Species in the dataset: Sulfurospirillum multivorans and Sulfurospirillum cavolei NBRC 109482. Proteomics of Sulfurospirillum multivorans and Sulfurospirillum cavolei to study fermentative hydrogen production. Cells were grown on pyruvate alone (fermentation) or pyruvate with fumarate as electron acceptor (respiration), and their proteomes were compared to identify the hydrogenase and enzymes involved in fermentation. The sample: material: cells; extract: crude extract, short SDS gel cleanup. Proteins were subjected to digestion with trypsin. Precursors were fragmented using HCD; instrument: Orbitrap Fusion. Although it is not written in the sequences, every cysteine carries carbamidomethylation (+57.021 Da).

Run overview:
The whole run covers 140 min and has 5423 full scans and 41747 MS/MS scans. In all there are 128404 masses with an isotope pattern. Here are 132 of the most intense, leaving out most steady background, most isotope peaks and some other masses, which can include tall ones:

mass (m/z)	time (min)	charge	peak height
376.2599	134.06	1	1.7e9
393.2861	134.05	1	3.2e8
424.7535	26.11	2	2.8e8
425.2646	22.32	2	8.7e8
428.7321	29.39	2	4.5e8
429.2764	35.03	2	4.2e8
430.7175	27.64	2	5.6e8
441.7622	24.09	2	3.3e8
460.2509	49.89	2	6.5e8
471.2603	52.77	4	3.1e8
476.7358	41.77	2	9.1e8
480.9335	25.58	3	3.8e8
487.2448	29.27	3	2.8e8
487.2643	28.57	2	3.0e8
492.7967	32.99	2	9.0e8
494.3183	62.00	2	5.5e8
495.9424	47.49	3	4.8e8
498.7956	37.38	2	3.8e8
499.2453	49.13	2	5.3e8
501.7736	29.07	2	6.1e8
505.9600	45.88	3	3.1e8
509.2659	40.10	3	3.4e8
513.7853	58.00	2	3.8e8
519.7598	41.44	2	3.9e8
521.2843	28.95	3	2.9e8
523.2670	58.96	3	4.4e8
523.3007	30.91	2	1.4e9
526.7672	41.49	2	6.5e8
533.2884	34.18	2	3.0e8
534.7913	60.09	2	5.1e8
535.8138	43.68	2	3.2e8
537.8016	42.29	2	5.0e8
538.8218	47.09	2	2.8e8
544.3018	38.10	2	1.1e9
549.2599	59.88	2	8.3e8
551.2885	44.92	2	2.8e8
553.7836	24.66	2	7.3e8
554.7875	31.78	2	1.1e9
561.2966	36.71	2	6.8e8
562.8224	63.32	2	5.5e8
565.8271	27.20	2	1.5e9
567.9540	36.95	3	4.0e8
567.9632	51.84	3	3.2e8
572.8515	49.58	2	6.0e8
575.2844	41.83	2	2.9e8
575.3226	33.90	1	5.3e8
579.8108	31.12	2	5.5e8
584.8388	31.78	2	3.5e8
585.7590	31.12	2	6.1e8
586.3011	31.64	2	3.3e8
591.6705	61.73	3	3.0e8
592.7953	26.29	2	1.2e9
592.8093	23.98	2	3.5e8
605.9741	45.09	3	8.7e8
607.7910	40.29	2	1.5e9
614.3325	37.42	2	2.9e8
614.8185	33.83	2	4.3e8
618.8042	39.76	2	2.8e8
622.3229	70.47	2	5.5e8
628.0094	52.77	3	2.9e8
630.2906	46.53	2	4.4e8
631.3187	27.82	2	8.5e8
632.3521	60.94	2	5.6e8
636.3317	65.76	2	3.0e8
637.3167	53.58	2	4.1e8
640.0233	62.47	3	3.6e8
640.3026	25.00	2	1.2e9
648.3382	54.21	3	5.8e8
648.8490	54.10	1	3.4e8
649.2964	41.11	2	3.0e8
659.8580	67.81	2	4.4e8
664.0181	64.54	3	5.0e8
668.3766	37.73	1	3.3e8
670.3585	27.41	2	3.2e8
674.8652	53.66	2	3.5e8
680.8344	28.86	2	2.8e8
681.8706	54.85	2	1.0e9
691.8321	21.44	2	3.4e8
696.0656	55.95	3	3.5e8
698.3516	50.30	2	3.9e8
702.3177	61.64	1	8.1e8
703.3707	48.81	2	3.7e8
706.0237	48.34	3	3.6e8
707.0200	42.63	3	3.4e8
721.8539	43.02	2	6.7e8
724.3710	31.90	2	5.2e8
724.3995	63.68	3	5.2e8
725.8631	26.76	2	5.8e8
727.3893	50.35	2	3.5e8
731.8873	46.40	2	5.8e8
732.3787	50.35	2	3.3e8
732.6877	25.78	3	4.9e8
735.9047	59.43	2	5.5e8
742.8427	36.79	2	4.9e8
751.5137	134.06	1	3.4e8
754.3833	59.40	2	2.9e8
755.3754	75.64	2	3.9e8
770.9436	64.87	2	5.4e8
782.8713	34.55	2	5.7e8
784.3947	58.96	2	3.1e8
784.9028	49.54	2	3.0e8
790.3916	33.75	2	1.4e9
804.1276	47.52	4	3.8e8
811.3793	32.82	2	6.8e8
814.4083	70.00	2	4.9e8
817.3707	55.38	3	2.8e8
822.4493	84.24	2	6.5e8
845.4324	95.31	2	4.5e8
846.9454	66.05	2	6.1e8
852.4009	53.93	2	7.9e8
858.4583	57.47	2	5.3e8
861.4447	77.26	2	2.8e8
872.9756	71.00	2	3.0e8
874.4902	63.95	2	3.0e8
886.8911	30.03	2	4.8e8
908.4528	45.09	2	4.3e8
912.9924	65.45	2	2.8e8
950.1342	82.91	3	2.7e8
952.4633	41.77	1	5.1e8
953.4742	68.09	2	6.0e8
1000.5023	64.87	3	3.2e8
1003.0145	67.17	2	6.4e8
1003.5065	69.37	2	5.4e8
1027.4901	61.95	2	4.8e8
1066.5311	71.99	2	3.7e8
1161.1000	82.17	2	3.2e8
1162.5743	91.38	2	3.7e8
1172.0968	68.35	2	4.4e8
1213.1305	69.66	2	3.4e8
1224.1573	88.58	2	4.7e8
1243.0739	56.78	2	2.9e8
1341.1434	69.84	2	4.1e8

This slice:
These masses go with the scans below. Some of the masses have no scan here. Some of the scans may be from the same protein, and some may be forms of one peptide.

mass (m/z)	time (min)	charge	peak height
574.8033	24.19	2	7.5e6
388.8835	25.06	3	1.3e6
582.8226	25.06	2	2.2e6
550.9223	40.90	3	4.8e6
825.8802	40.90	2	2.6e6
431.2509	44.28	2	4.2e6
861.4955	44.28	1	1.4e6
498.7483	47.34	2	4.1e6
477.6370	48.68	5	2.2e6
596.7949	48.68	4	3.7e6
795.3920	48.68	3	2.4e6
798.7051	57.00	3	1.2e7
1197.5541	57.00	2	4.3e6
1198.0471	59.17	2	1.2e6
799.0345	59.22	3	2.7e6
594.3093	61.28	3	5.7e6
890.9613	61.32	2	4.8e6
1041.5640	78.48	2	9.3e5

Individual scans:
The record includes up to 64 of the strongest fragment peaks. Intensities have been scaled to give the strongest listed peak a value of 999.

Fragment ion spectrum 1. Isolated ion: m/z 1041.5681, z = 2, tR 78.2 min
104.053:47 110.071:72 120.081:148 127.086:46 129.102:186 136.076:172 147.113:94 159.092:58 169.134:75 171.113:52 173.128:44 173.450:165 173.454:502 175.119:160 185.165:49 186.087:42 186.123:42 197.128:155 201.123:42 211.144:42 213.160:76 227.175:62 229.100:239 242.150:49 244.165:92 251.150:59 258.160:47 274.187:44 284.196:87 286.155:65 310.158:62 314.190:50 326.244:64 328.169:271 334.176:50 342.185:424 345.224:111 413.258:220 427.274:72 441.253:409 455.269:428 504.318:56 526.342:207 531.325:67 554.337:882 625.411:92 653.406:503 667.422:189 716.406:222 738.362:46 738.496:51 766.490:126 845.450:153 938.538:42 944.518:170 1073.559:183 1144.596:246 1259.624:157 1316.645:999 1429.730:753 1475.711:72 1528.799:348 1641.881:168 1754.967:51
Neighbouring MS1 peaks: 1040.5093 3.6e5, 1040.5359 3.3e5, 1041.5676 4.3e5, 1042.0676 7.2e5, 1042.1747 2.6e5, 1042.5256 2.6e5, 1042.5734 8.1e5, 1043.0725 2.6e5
Peptide: VPMILVIGDAEVEGQSVAVR
Match probability: 99%
Fragment matches: M immonium (104.05), a2 (169.13), internal IG (171.11), y1 (175.12), internal LV-CO (185.17), internal GQ (186.09), b2 (197.13), internal LV (213.16), internal IL (227.18), internal PM (229.10), y2 (274.19), b3-H2O (310.16), internal ILV (326.24), b3 (328.17), internal PMI (342.19), y3 (345.22), a4 (413.26), b4 (441.25), internal PMIL (455.27), a5 (526.34), y5 (531.33), b5 (554.34), a6 (625.41), b6 (653.41), internal PMILVI (667.42), y7 (716.41), a7 (738.50), b7 (766.49), y8 (845.45), b9 (938.54), y9 (944.52), y10 (1073.56), y11 (1144.60), y12 (1259.62), y13 (1316.65), y14 (1429.73), y15 (1528.80), y16 (1641.88), y17 (1754.97)

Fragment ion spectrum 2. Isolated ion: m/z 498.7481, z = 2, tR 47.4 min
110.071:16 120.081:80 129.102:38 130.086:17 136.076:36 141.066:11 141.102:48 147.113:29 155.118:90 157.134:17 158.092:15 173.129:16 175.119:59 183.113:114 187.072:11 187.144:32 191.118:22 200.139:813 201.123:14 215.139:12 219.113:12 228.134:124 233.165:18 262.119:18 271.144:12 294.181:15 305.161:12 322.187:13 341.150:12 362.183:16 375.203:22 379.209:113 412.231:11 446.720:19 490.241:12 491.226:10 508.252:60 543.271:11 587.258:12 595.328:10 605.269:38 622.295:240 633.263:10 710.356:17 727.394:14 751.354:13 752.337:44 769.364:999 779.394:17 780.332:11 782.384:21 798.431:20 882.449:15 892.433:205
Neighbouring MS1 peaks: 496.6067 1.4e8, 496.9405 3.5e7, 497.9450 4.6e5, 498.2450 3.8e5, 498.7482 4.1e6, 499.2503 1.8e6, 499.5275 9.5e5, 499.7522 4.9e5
Peptide: NIFNEGFR
Match probability: 99%
Fragment matches: F immonium (120.08), y1-NH3 (158.09), y1 (175.12), internal EG (187.07), a2 (200.14), b2 (228.13), internal FN (262.12), y2-NH3 (305.16), y2 (322.19), y3-NH3 (362.18), b3 (375.20), y3 (379.21), p-NH3 2+ (490.24), y4-NH3 (491.23), y4 (508.25), y5-NH3 (605.27), y5 (622.30), y6-H2O (751.35), y6-NH3 (752.34), y6 (769.36), y7 (882.45)

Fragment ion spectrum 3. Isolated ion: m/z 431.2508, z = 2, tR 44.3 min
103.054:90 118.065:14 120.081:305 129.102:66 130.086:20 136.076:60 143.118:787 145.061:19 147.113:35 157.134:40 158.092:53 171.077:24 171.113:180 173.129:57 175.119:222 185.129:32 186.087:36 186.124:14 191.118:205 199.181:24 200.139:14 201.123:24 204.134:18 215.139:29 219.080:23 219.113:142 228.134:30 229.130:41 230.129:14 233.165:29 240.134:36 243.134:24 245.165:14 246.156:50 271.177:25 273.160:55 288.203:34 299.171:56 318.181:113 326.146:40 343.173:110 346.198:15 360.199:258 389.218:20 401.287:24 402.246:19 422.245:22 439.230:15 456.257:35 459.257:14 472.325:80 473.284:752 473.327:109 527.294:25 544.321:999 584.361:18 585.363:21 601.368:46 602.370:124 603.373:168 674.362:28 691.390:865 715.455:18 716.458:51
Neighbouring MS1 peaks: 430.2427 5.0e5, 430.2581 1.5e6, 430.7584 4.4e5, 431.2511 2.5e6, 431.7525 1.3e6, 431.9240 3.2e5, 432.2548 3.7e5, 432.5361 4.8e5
Peptide: GLFAINAR
Match probability: 99%
Fragment matches: F immonium (120.08), a2 (143.12), internal AI-CO (157.13), y1-NH3 (158.09), b2 (171.11), y1 (175.12), internal AI (185.13), internal NA (186.09), internal FA-CO (191.12), internal IN-CO (200.14), internal FA (219.11), internal IN (228.13), y2-NH3 (229.13), y2 (246.16), internal AIN (299.17), b3 (318.18), y3-NH3 (343.17), y6 2+ (346.20), y3 (360.20), b4 (389.22), p-H2O 2+ (422.25), y4-NH3 (456.26), y4 (473.28), y5-NH3 (527.29), y5 (544.32), y6-NH3 (674.36), y6 (691.39)

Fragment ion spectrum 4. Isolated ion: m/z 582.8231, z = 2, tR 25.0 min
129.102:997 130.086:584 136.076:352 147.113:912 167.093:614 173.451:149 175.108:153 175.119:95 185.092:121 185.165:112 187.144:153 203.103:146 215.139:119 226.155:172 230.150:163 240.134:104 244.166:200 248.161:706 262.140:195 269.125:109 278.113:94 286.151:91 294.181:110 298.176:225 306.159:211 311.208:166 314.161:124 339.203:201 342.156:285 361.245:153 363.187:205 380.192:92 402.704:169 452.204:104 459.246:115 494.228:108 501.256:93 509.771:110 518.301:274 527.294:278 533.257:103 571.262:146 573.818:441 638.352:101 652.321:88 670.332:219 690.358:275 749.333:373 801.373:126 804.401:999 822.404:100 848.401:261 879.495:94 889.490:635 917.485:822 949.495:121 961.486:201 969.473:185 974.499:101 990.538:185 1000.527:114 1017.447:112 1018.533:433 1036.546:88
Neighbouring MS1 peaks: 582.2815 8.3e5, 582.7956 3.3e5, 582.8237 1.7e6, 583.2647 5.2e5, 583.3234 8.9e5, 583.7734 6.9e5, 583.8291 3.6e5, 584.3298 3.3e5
Peptide: ERIQYNLTK
Match probability: 99%
Fragment matches: y1-H2O (129.10), y1-NH3 (130.09), Y immonium (136.08), y1 (147.11), internal LT-CO (187.14), internal LT (215.14), y2-H2O (230.15), y2 (248.16), b2-NH3 (269.13), internal YN (278.11), b2 (286.15), y3 (361.25), b6 2+ (402.70), b7 2+ (459.25), b8-NH3 2+ (501.26), b8 2+ (509.77), y8 2+ (518.30), b4 (527.29), p-H2O 2+ (573.82), y5 (638.35), b5 (690.36), b6 (804.40), y7 (879.50), a7 (889.49), b7 (917.49), a8 (990.54), b8-H2O (1000.53), b8 (1018.53)

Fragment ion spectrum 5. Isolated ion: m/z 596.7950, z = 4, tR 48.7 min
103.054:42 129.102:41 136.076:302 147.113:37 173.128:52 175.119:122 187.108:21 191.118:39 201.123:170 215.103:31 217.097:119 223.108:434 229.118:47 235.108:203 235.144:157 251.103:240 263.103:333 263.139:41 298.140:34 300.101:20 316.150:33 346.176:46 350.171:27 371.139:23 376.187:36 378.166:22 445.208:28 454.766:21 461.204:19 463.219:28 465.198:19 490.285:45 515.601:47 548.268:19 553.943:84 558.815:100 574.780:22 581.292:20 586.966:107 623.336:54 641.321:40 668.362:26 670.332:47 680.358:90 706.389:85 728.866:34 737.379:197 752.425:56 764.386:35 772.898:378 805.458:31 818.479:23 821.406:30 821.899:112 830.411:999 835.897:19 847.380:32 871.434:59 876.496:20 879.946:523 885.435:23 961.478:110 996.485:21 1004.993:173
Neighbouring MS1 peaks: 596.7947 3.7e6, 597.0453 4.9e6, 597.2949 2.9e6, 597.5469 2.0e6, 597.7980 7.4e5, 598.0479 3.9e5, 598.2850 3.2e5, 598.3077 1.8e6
Peptide: FDISYVDANNEHARPVMLHR
Match probability: 99%
Fragment matches: Y immonium (136.08), internal IS-CO (173.13), y1 (175.12), internal VD-CO (187.11), internal IS (201.12), internal VD (215.10), internal SY-CO (223.11), internal DI (229.12), a2 (235.11), internal YV-CO (235.14), internal SY (251.10), b2 (263.10), internal YV (263.14), internal DIS-H2O (298.14), internal DIS (316.15), internal SYV (350.17), b3 (376.19), internal YVD (378.17), b4-H2O (445.21), y7 2+ (454.77), b4 (463.22), internal SYVD (465.20), y8 2+ (490.29), y13 3+ (515.60), y14 3+ (553.94), y9 2+ (558.82), y15 3+ (586.97), y10 2+ (623.34), y16 3+ (641.32), y17 3+ (670.33), y11 2+ (680.36), y12-NH3 2+ (728.87), y12 2+ (737.38), y6 (752.43), y13-NH3 2+ (764.39), y13 2+ (772.90), y14-H2O 2+ (821.41), y14-NH3 2+ (821.90), y14 2+ (830.41), y15-NH3 2+ (871.43), y15 2+ (879.95), y16 2+ (961.48), y17-NH3 2+ (996.49), y17 2+ (1004.99)

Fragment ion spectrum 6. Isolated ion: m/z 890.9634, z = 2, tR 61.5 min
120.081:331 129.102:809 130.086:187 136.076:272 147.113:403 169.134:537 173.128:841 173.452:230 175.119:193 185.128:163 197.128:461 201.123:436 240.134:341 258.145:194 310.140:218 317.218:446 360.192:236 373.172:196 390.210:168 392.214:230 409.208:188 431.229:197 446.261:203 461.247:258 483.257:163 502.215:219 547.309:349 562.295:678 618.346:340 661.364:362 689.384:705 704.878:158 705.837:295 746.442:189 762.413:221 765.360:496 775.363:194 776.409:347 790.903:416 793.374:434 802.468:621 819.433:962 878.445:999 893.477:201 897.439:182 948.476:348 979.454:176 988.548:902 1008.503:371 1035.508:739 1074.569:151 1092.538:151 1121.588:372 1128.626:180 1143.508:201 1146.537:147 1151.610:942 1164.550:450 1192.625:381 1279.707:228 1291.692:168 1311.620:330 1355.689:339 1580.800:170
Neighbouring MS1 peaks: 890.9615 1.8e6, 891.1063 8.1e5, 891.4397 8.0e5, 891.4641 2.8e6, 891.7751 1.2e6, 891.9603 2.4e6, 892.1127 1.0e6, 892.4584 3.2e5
Peptide: SIGDEKYWIAATEGLK
Match probability: 99%
Fragment matches: y1-H2O (129.10), y1-NH3 (130.09), Y immonium (136.08), y1 (147.11), a2 (173.13), internal IA (185.13), b2 (201.12), b3-H2O (240.13), b3 (258.15), y3 (317.22), b4 (373.17), y4 (446.26), b5 (502.22), y5 (547.31), y6 (618.35), y7 (689.38), y12 2+ (704.88), b7-H2O (775.36), y14 2+ (790.90), b7 (793.37), y8 (802.47), b8 (979.45), y9 (988.55), b9 (1092.54), y10 (1151.61), y11 (1279.71), y14 (1580.80)
Likely also present: KDNMYILPVGTQFESEGTVTATNR/3 at m/z 891.10, with y1 (175.12), y3 (390.21), y4 (461.25), y5 (562.30), y6 (661.36), y7 (762.41), b6 (765.36), y8 (819.43), b7 (878.45), y9 (948.48), y10 (1035.51), b9 (1074.57), y11 (1164.55), y12 (1311.62)

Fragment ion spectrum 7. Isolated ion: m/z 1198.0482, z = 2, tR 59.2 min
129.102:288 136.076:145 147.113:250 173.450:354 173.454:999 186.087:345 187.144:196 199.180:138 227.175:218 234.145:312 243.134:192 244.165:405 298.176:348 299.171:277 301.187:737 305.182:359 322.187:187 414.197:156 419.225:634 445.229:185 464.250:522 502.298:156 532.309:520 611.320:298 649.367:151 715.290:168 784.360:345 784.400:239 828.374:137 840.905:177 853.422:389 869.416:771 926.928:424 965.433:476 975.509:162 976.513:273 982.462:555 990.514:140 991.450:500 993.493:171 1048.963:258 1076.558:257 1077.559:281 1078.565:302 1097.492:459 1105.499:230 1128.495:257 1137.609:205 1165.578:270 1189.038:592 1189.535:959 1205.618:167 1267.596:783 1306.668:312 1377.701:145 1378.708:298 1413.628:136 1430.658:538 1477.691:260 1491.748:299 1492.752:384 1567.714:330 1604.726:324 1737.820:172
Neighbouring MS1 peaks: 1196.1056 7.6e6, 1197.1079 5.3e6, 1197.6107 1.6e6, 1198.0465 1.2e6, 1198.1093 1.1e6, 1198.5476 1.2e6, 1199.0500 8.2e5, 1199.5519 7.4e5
Peptide: NALDEN(deam)GIHYGIDEGGGAFYGPK
Match probability: 99%
Fragment matches: y1-H2O (129.10), Y immonium (136.08), y1 (147.11), b2 (186.09), y2 (244.17), b3 (299.17), y3 (301.19), b4 (414.20), y4 (464.25), y5 (611.32), b7 (715.29), y15 2+ (784.36), b8 (828.37), y16 2+ (840.91), y9 (853.42), y17 2+ (869.42), y18 2+ (926.93), b9 (965.43), y10 (982.46), y19 2+ (991.45), y20 2+ (1048.96), y11 (1097.49), y21 2+ (1105.50), b10 (1128.50), p-H2O 2+ (1189.04), p-NH3 2+ (1189.54), y13 (1267.60), b13 (1413.63), y14 (1430.66), y15 (1567.71), y17 (1737.82)

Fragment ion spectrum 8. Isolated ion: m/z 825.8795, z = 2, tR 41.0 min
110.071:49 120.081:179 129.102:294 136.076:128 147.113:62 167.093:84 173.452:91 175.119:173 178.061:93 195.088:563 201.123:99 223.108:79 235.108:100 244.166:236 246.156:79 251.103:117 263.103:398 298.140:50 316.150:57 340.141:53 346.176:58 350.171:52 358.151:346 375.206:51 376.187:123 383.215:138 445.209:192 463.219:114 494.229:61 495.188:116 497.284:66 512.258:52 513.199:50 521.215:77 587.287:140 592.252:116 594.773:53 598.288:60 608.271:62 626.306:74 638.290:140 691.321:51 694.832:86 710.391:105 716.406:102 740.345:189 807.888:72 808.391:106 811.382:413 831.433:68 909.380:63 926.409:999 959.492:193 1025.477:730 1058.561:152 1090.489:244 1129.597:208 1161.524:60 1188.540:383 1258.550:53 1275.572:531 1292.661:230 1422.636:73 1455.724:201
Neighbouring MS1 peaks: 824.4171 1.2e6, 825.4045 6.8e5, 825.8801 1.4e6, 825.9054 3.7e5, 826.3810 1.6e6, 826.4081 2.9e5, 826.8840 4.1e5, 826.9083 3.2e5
Relative to scan 5, this peptide measures about 733.41 Da lighter. The peaks in common include that scan's b2, b3, b4 and y1. Shifted by that mass, divided by the ion's charge: that scan's y16 2+ to 594.77 (y10 2+ here), y17 2+ to 638.29 (y11 2+ here).
Peptide: FDISYVDANNEHAR
Match probability: 99%
Fragment matches: H immonium (110.07), F immonium (120.08), Y immonium (136.08), y1 (175.12), internal IS (201.12), internal SY-CO (223.11), a2 (235.11), y2 (246.16), internal SY (251.10), b2 (263.10), internal DIS-H2O (298.14), internal DIS (316.15), internal SYV (350.17), b3 (376.19), y3 (383.22), b4-H2O (445.21), b4 (463.22), y4 (512.26), y10 2+ (594.77), b5-H2O (608.27), y5 (626.31), y11 2+ (638.29), y12 2+ (694.83), y6 (740.35), y7 (811.38), y8-NH3 (909.38), y8 (926.41), y10 (1188.54), y11-NH3 (1258.55), y11 (1275.57)

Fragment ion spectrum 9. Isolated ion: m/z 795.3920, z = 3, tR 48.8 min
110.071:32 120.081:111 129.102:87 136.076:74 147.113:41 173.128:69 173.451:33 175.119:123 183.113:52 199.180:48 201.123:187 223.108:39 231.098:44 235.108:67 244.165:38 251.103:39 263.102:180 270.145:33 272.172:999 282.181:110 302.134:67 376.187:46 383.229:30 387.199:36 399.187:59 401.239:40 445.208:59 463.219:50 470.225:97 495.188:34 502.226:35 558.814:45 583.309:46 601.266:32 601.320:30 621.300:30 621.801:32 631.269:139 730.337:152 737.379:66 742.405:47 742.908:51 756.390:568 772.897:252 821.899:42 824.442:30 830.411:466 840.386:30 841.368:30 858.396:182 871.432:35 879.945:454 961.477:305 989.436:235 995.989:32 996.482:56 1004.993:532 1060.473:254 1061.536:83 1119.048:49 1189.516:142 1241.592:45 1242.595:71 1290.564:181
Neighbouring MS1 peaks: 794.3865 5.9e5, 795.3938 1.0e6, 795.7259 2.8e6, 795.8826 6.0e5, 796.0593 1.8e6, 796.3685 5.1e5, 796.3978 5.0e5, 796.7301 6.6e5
Same neutral mass as scan 5, in a different charge state and at about the same time. Recurring here: scan 5's y1, y9 2+, y12 2+, y13 2+, y14 2+, y15 2+, y16 2+ and y17 2+.
Peptide: FDISYVDANNEHARPVMLHR
Match probability: 99%
Fragment matches: H immonium (110.07), F immonium (120.08), Y immonium (136.08), y1 (175.12), internal SY-CO (223.11), a2 (235.11), internal SY (251.10), b2 (263.10), y4-NH3 2+ (270.15), b3 (376.19), b4-H2O (445.21), b4 (463.22), y9 2+ (558.81), y12 2+ (737.38), y13 2+ (772.90), y14-NH3 2+ (821.90), y14 2+ (830.41), b7 (840.39), y15-NH3 2+ (871.43), y15 2+ (879.95), y16 2+ (961.48), y17-H2O 2+ (995.99), y17-NH3 2+ (996.48), y17 2+ (1004.99), y18 2+ (1061.54), y19 2+ (1119.05)
Likely also present: ISVTEAMQVEDDPR/2 at m/z 795.38, with b2 (201.12), y2 (272.17), y3 (387.20), b4 (401.24), y4 (502.23), b6 (601.32), y5 (631.27), y6 (730.34), y7 (858.40), y8 (989.44), y9 (1060.47), y10 (1189.52), y11 (1290.56)

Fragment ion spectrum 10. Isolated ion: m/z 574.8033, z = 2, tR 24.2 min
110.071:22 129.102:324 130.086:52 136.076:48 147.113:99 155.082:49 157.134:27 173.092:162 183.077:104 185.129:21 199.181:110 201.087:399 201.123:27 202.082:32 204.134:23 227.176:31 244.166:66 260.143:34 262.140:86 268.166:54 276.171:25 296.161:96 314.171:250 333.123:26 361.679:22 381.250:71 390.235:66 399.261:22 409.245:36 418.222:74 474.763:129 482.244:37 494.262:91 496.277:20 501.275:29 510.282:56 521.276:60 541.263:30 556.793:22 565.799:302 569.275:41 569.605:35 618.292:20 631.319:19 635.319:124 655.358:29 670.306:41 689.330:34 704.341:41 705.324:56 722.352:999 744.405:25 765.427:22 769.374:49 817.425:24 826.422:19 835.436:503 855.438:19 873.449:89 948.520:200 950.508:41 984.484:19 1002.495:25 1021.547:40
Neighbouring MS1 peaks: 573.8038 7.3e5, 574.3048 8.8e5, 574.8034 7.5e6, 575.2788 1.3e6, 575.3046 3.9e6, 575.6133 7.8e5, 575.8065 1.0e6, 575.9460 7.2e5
Peptide: EALISNMKDK
Match probability: 99%
Fragment matches: y1-H2O (129.10), y1-NH3 (130.09), y1 (147.11), internal AL-CO (157.13), a2 (173.09), b2-H2O (183.08), internal AL (185.13), internal LI-CO (199.18), b2 (201.09), internal IS (201.12), internal SN (202.08), internal LI (227.18), internal MK (260.14), y2 (262.14), b3-H2O (296.16), b3 (314.17), internal SNM (333.12), y6 2+ (361.68), y3 (390.24), b4-H2O (409.25), y7 2+ (418.22), y8 2+ (474.76), b5-H2O (496.28), y9-H2O 2+ (501.28), y9 2+ (510.28), y4 (521.28), p-H2O 2+ (565.80), y5-NH3 (618.29), y5 (635.32), y6-H2O (704.34), y6-NH3 (705.32), y6 (722.35), y7-H2O (817.43), y7 (835.44), y8 (948.52), b9-H2O (984.48), b9 (1002.50)

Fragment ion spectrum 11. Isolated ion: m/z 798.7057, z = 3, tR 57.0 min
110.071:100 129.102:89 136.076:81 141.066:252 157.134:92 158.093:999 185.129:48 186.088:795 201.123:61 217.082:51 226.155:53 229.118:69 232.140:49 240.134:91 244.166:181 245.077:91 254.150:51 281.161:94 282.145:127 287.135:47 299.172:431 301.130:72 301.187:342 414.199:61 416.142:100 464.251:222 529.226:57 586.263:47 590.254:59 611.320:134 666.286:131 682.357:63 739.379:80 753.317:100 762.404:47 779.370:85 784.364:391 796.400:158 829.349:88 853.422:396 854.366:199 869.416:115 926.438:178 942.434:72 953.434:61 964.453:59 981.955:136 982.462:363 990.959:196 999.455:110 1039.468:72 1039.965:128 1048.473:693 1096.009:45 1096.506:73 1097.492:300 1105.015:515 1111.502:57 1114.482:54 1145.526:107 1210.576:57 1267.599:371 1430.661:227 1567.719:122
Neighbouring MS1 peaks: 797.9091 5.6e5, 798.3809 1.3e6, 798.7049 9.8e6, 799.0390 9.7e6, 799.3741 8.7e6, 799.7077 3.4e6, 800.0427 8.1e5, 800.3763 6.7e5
Relative to scan 7, this peptide measures about 0.99 Da lighter. Recurring here: that scan's y9, y10, y11, y13, y14, y15, y15 2+ and y17 2+. Moved by the same mass, divided by the ion's charge: scan 7's b9 to 964.45, y18 2+ to 926.44, y19 2+ to 990.96, y20 2+ to 1048.47, y21 2+ to 1105.02.
Peptide: NALDENGIHYGIDEGGGAFYGPK
Match probability: 99%
Fragment matches: H immonium (110.07), y1-H2O (129.10), Y immonium (136.08), internal AL-CO (157.13), a2 (158.09), internal AL (185.13), b2 (186.09), internal LD-CO (201.12), internal DE-CO (217.08), y2-H2O (226.16), internal LD (229.12), y2 (244.17), internal DE (245.08), b3-H2O (281.16), b3-NH3 (282.15), b3 (299.17), internal HY (301.13), y3 (301.19), b4 (414.20), internal DENG (416.14), y4 (464.25), y5 (611.32), y6 (682.36), y7 (739.38), y8-NH3 (779.37), y15 2+ (784.36), y8 (796.40), y9 (853.42), y17 2+ (869.42), y18 2+ (926.44), b9 (964.45), y19-H2O 2+ (981.96), y10 (982.46), y19 2+ (990.96), y20-H2O 2+ (1039.47), y20-NH3 2+ (1039.97), y20 2+ (1048.47), y21-H2O 2+ (1096.01), y21-NH3 2+ (1096.51), y11 (1097.49), y21 2+ (1105.02), y12 (1210.58), y13 (1267.60), y14 (1430.66), y15 (1567.72)
Likely also present: KYIDEIFSTGQGTVTYENDGR/3 at m/z 798.38, with y2 (232.14), y5 (590.25), y6 (753.32), b6 (762.40), y7 (854.37), y8 (953.43), y10 (1111.50)

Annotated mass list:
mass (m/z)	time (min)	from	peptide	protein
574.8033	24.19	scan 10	EALISNMKDK	thrS
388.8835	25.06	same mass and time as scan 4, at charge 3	ERIQYNLTK	thrS
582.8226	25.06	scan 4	ERIQYNLTK	thrS
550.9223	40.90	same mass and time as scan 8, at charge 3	FDISYVDANNEHAR	thrS
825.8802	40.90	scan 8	FDISYVDANNEHAR	thrS
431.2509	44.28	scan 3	GLFAINAR	Methyl-accepting chemotaxis protein (A0AA86DYB7)
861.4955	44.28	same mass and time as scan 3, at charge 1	GLFAINAR	Methyl-accepting chemotaxis protein (A0AA86DYB7)
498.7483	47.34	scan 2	NIFNEGFR	Methyl-accepting chemotaxis protein (A0AA86DYB7)
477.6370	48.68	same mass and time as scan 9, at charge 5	FDISYVDANNEHARPVMLHR	thrS
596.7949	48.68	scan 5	FDISYVDANNEHARPVMLHR	thrS
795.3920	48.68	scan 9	FDISYVDANNEHARPVMLHR	thrS
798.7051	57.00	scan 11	NALDENGIHYGIDEGGGAFYGPK	thrS
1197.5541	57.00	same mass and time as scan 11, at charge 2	NALDENGIHYGIDEGGGAFYGPK	thrS
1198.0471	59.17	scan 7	NALDEN(deam)GIHYGIDEGGGAFYGPK	thrS
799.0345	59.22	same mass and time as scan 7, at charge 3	NALDEN(deam)GIHYGIDEGGGAFYGPK	thrS
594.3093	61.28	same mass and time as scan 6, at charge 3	SIGDEKYWIAATEGLK	thrS
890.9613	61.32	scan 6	SIGDEKYWIAATEGLK	thrS
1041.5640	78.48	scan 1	VPMILVIGDAEVEGQSVAVR	thrS

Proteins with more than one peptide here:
- Scans 1, 4, 5, 6, 7, 8, 9, 10 and 11: 7 peptides of Threonine--tRNA ligase (thrS, A0AA86AK85). These scans cover residues 395-433, 461-480, 558-577 and 581-599 of its 605 residues.
- Scans 2 and 3: 2 peptides of Methyl-accepting chemotaxis protein (SMUL_0218, A0AA86DYB7). These scans cover residues 127-142 of its 482 residues.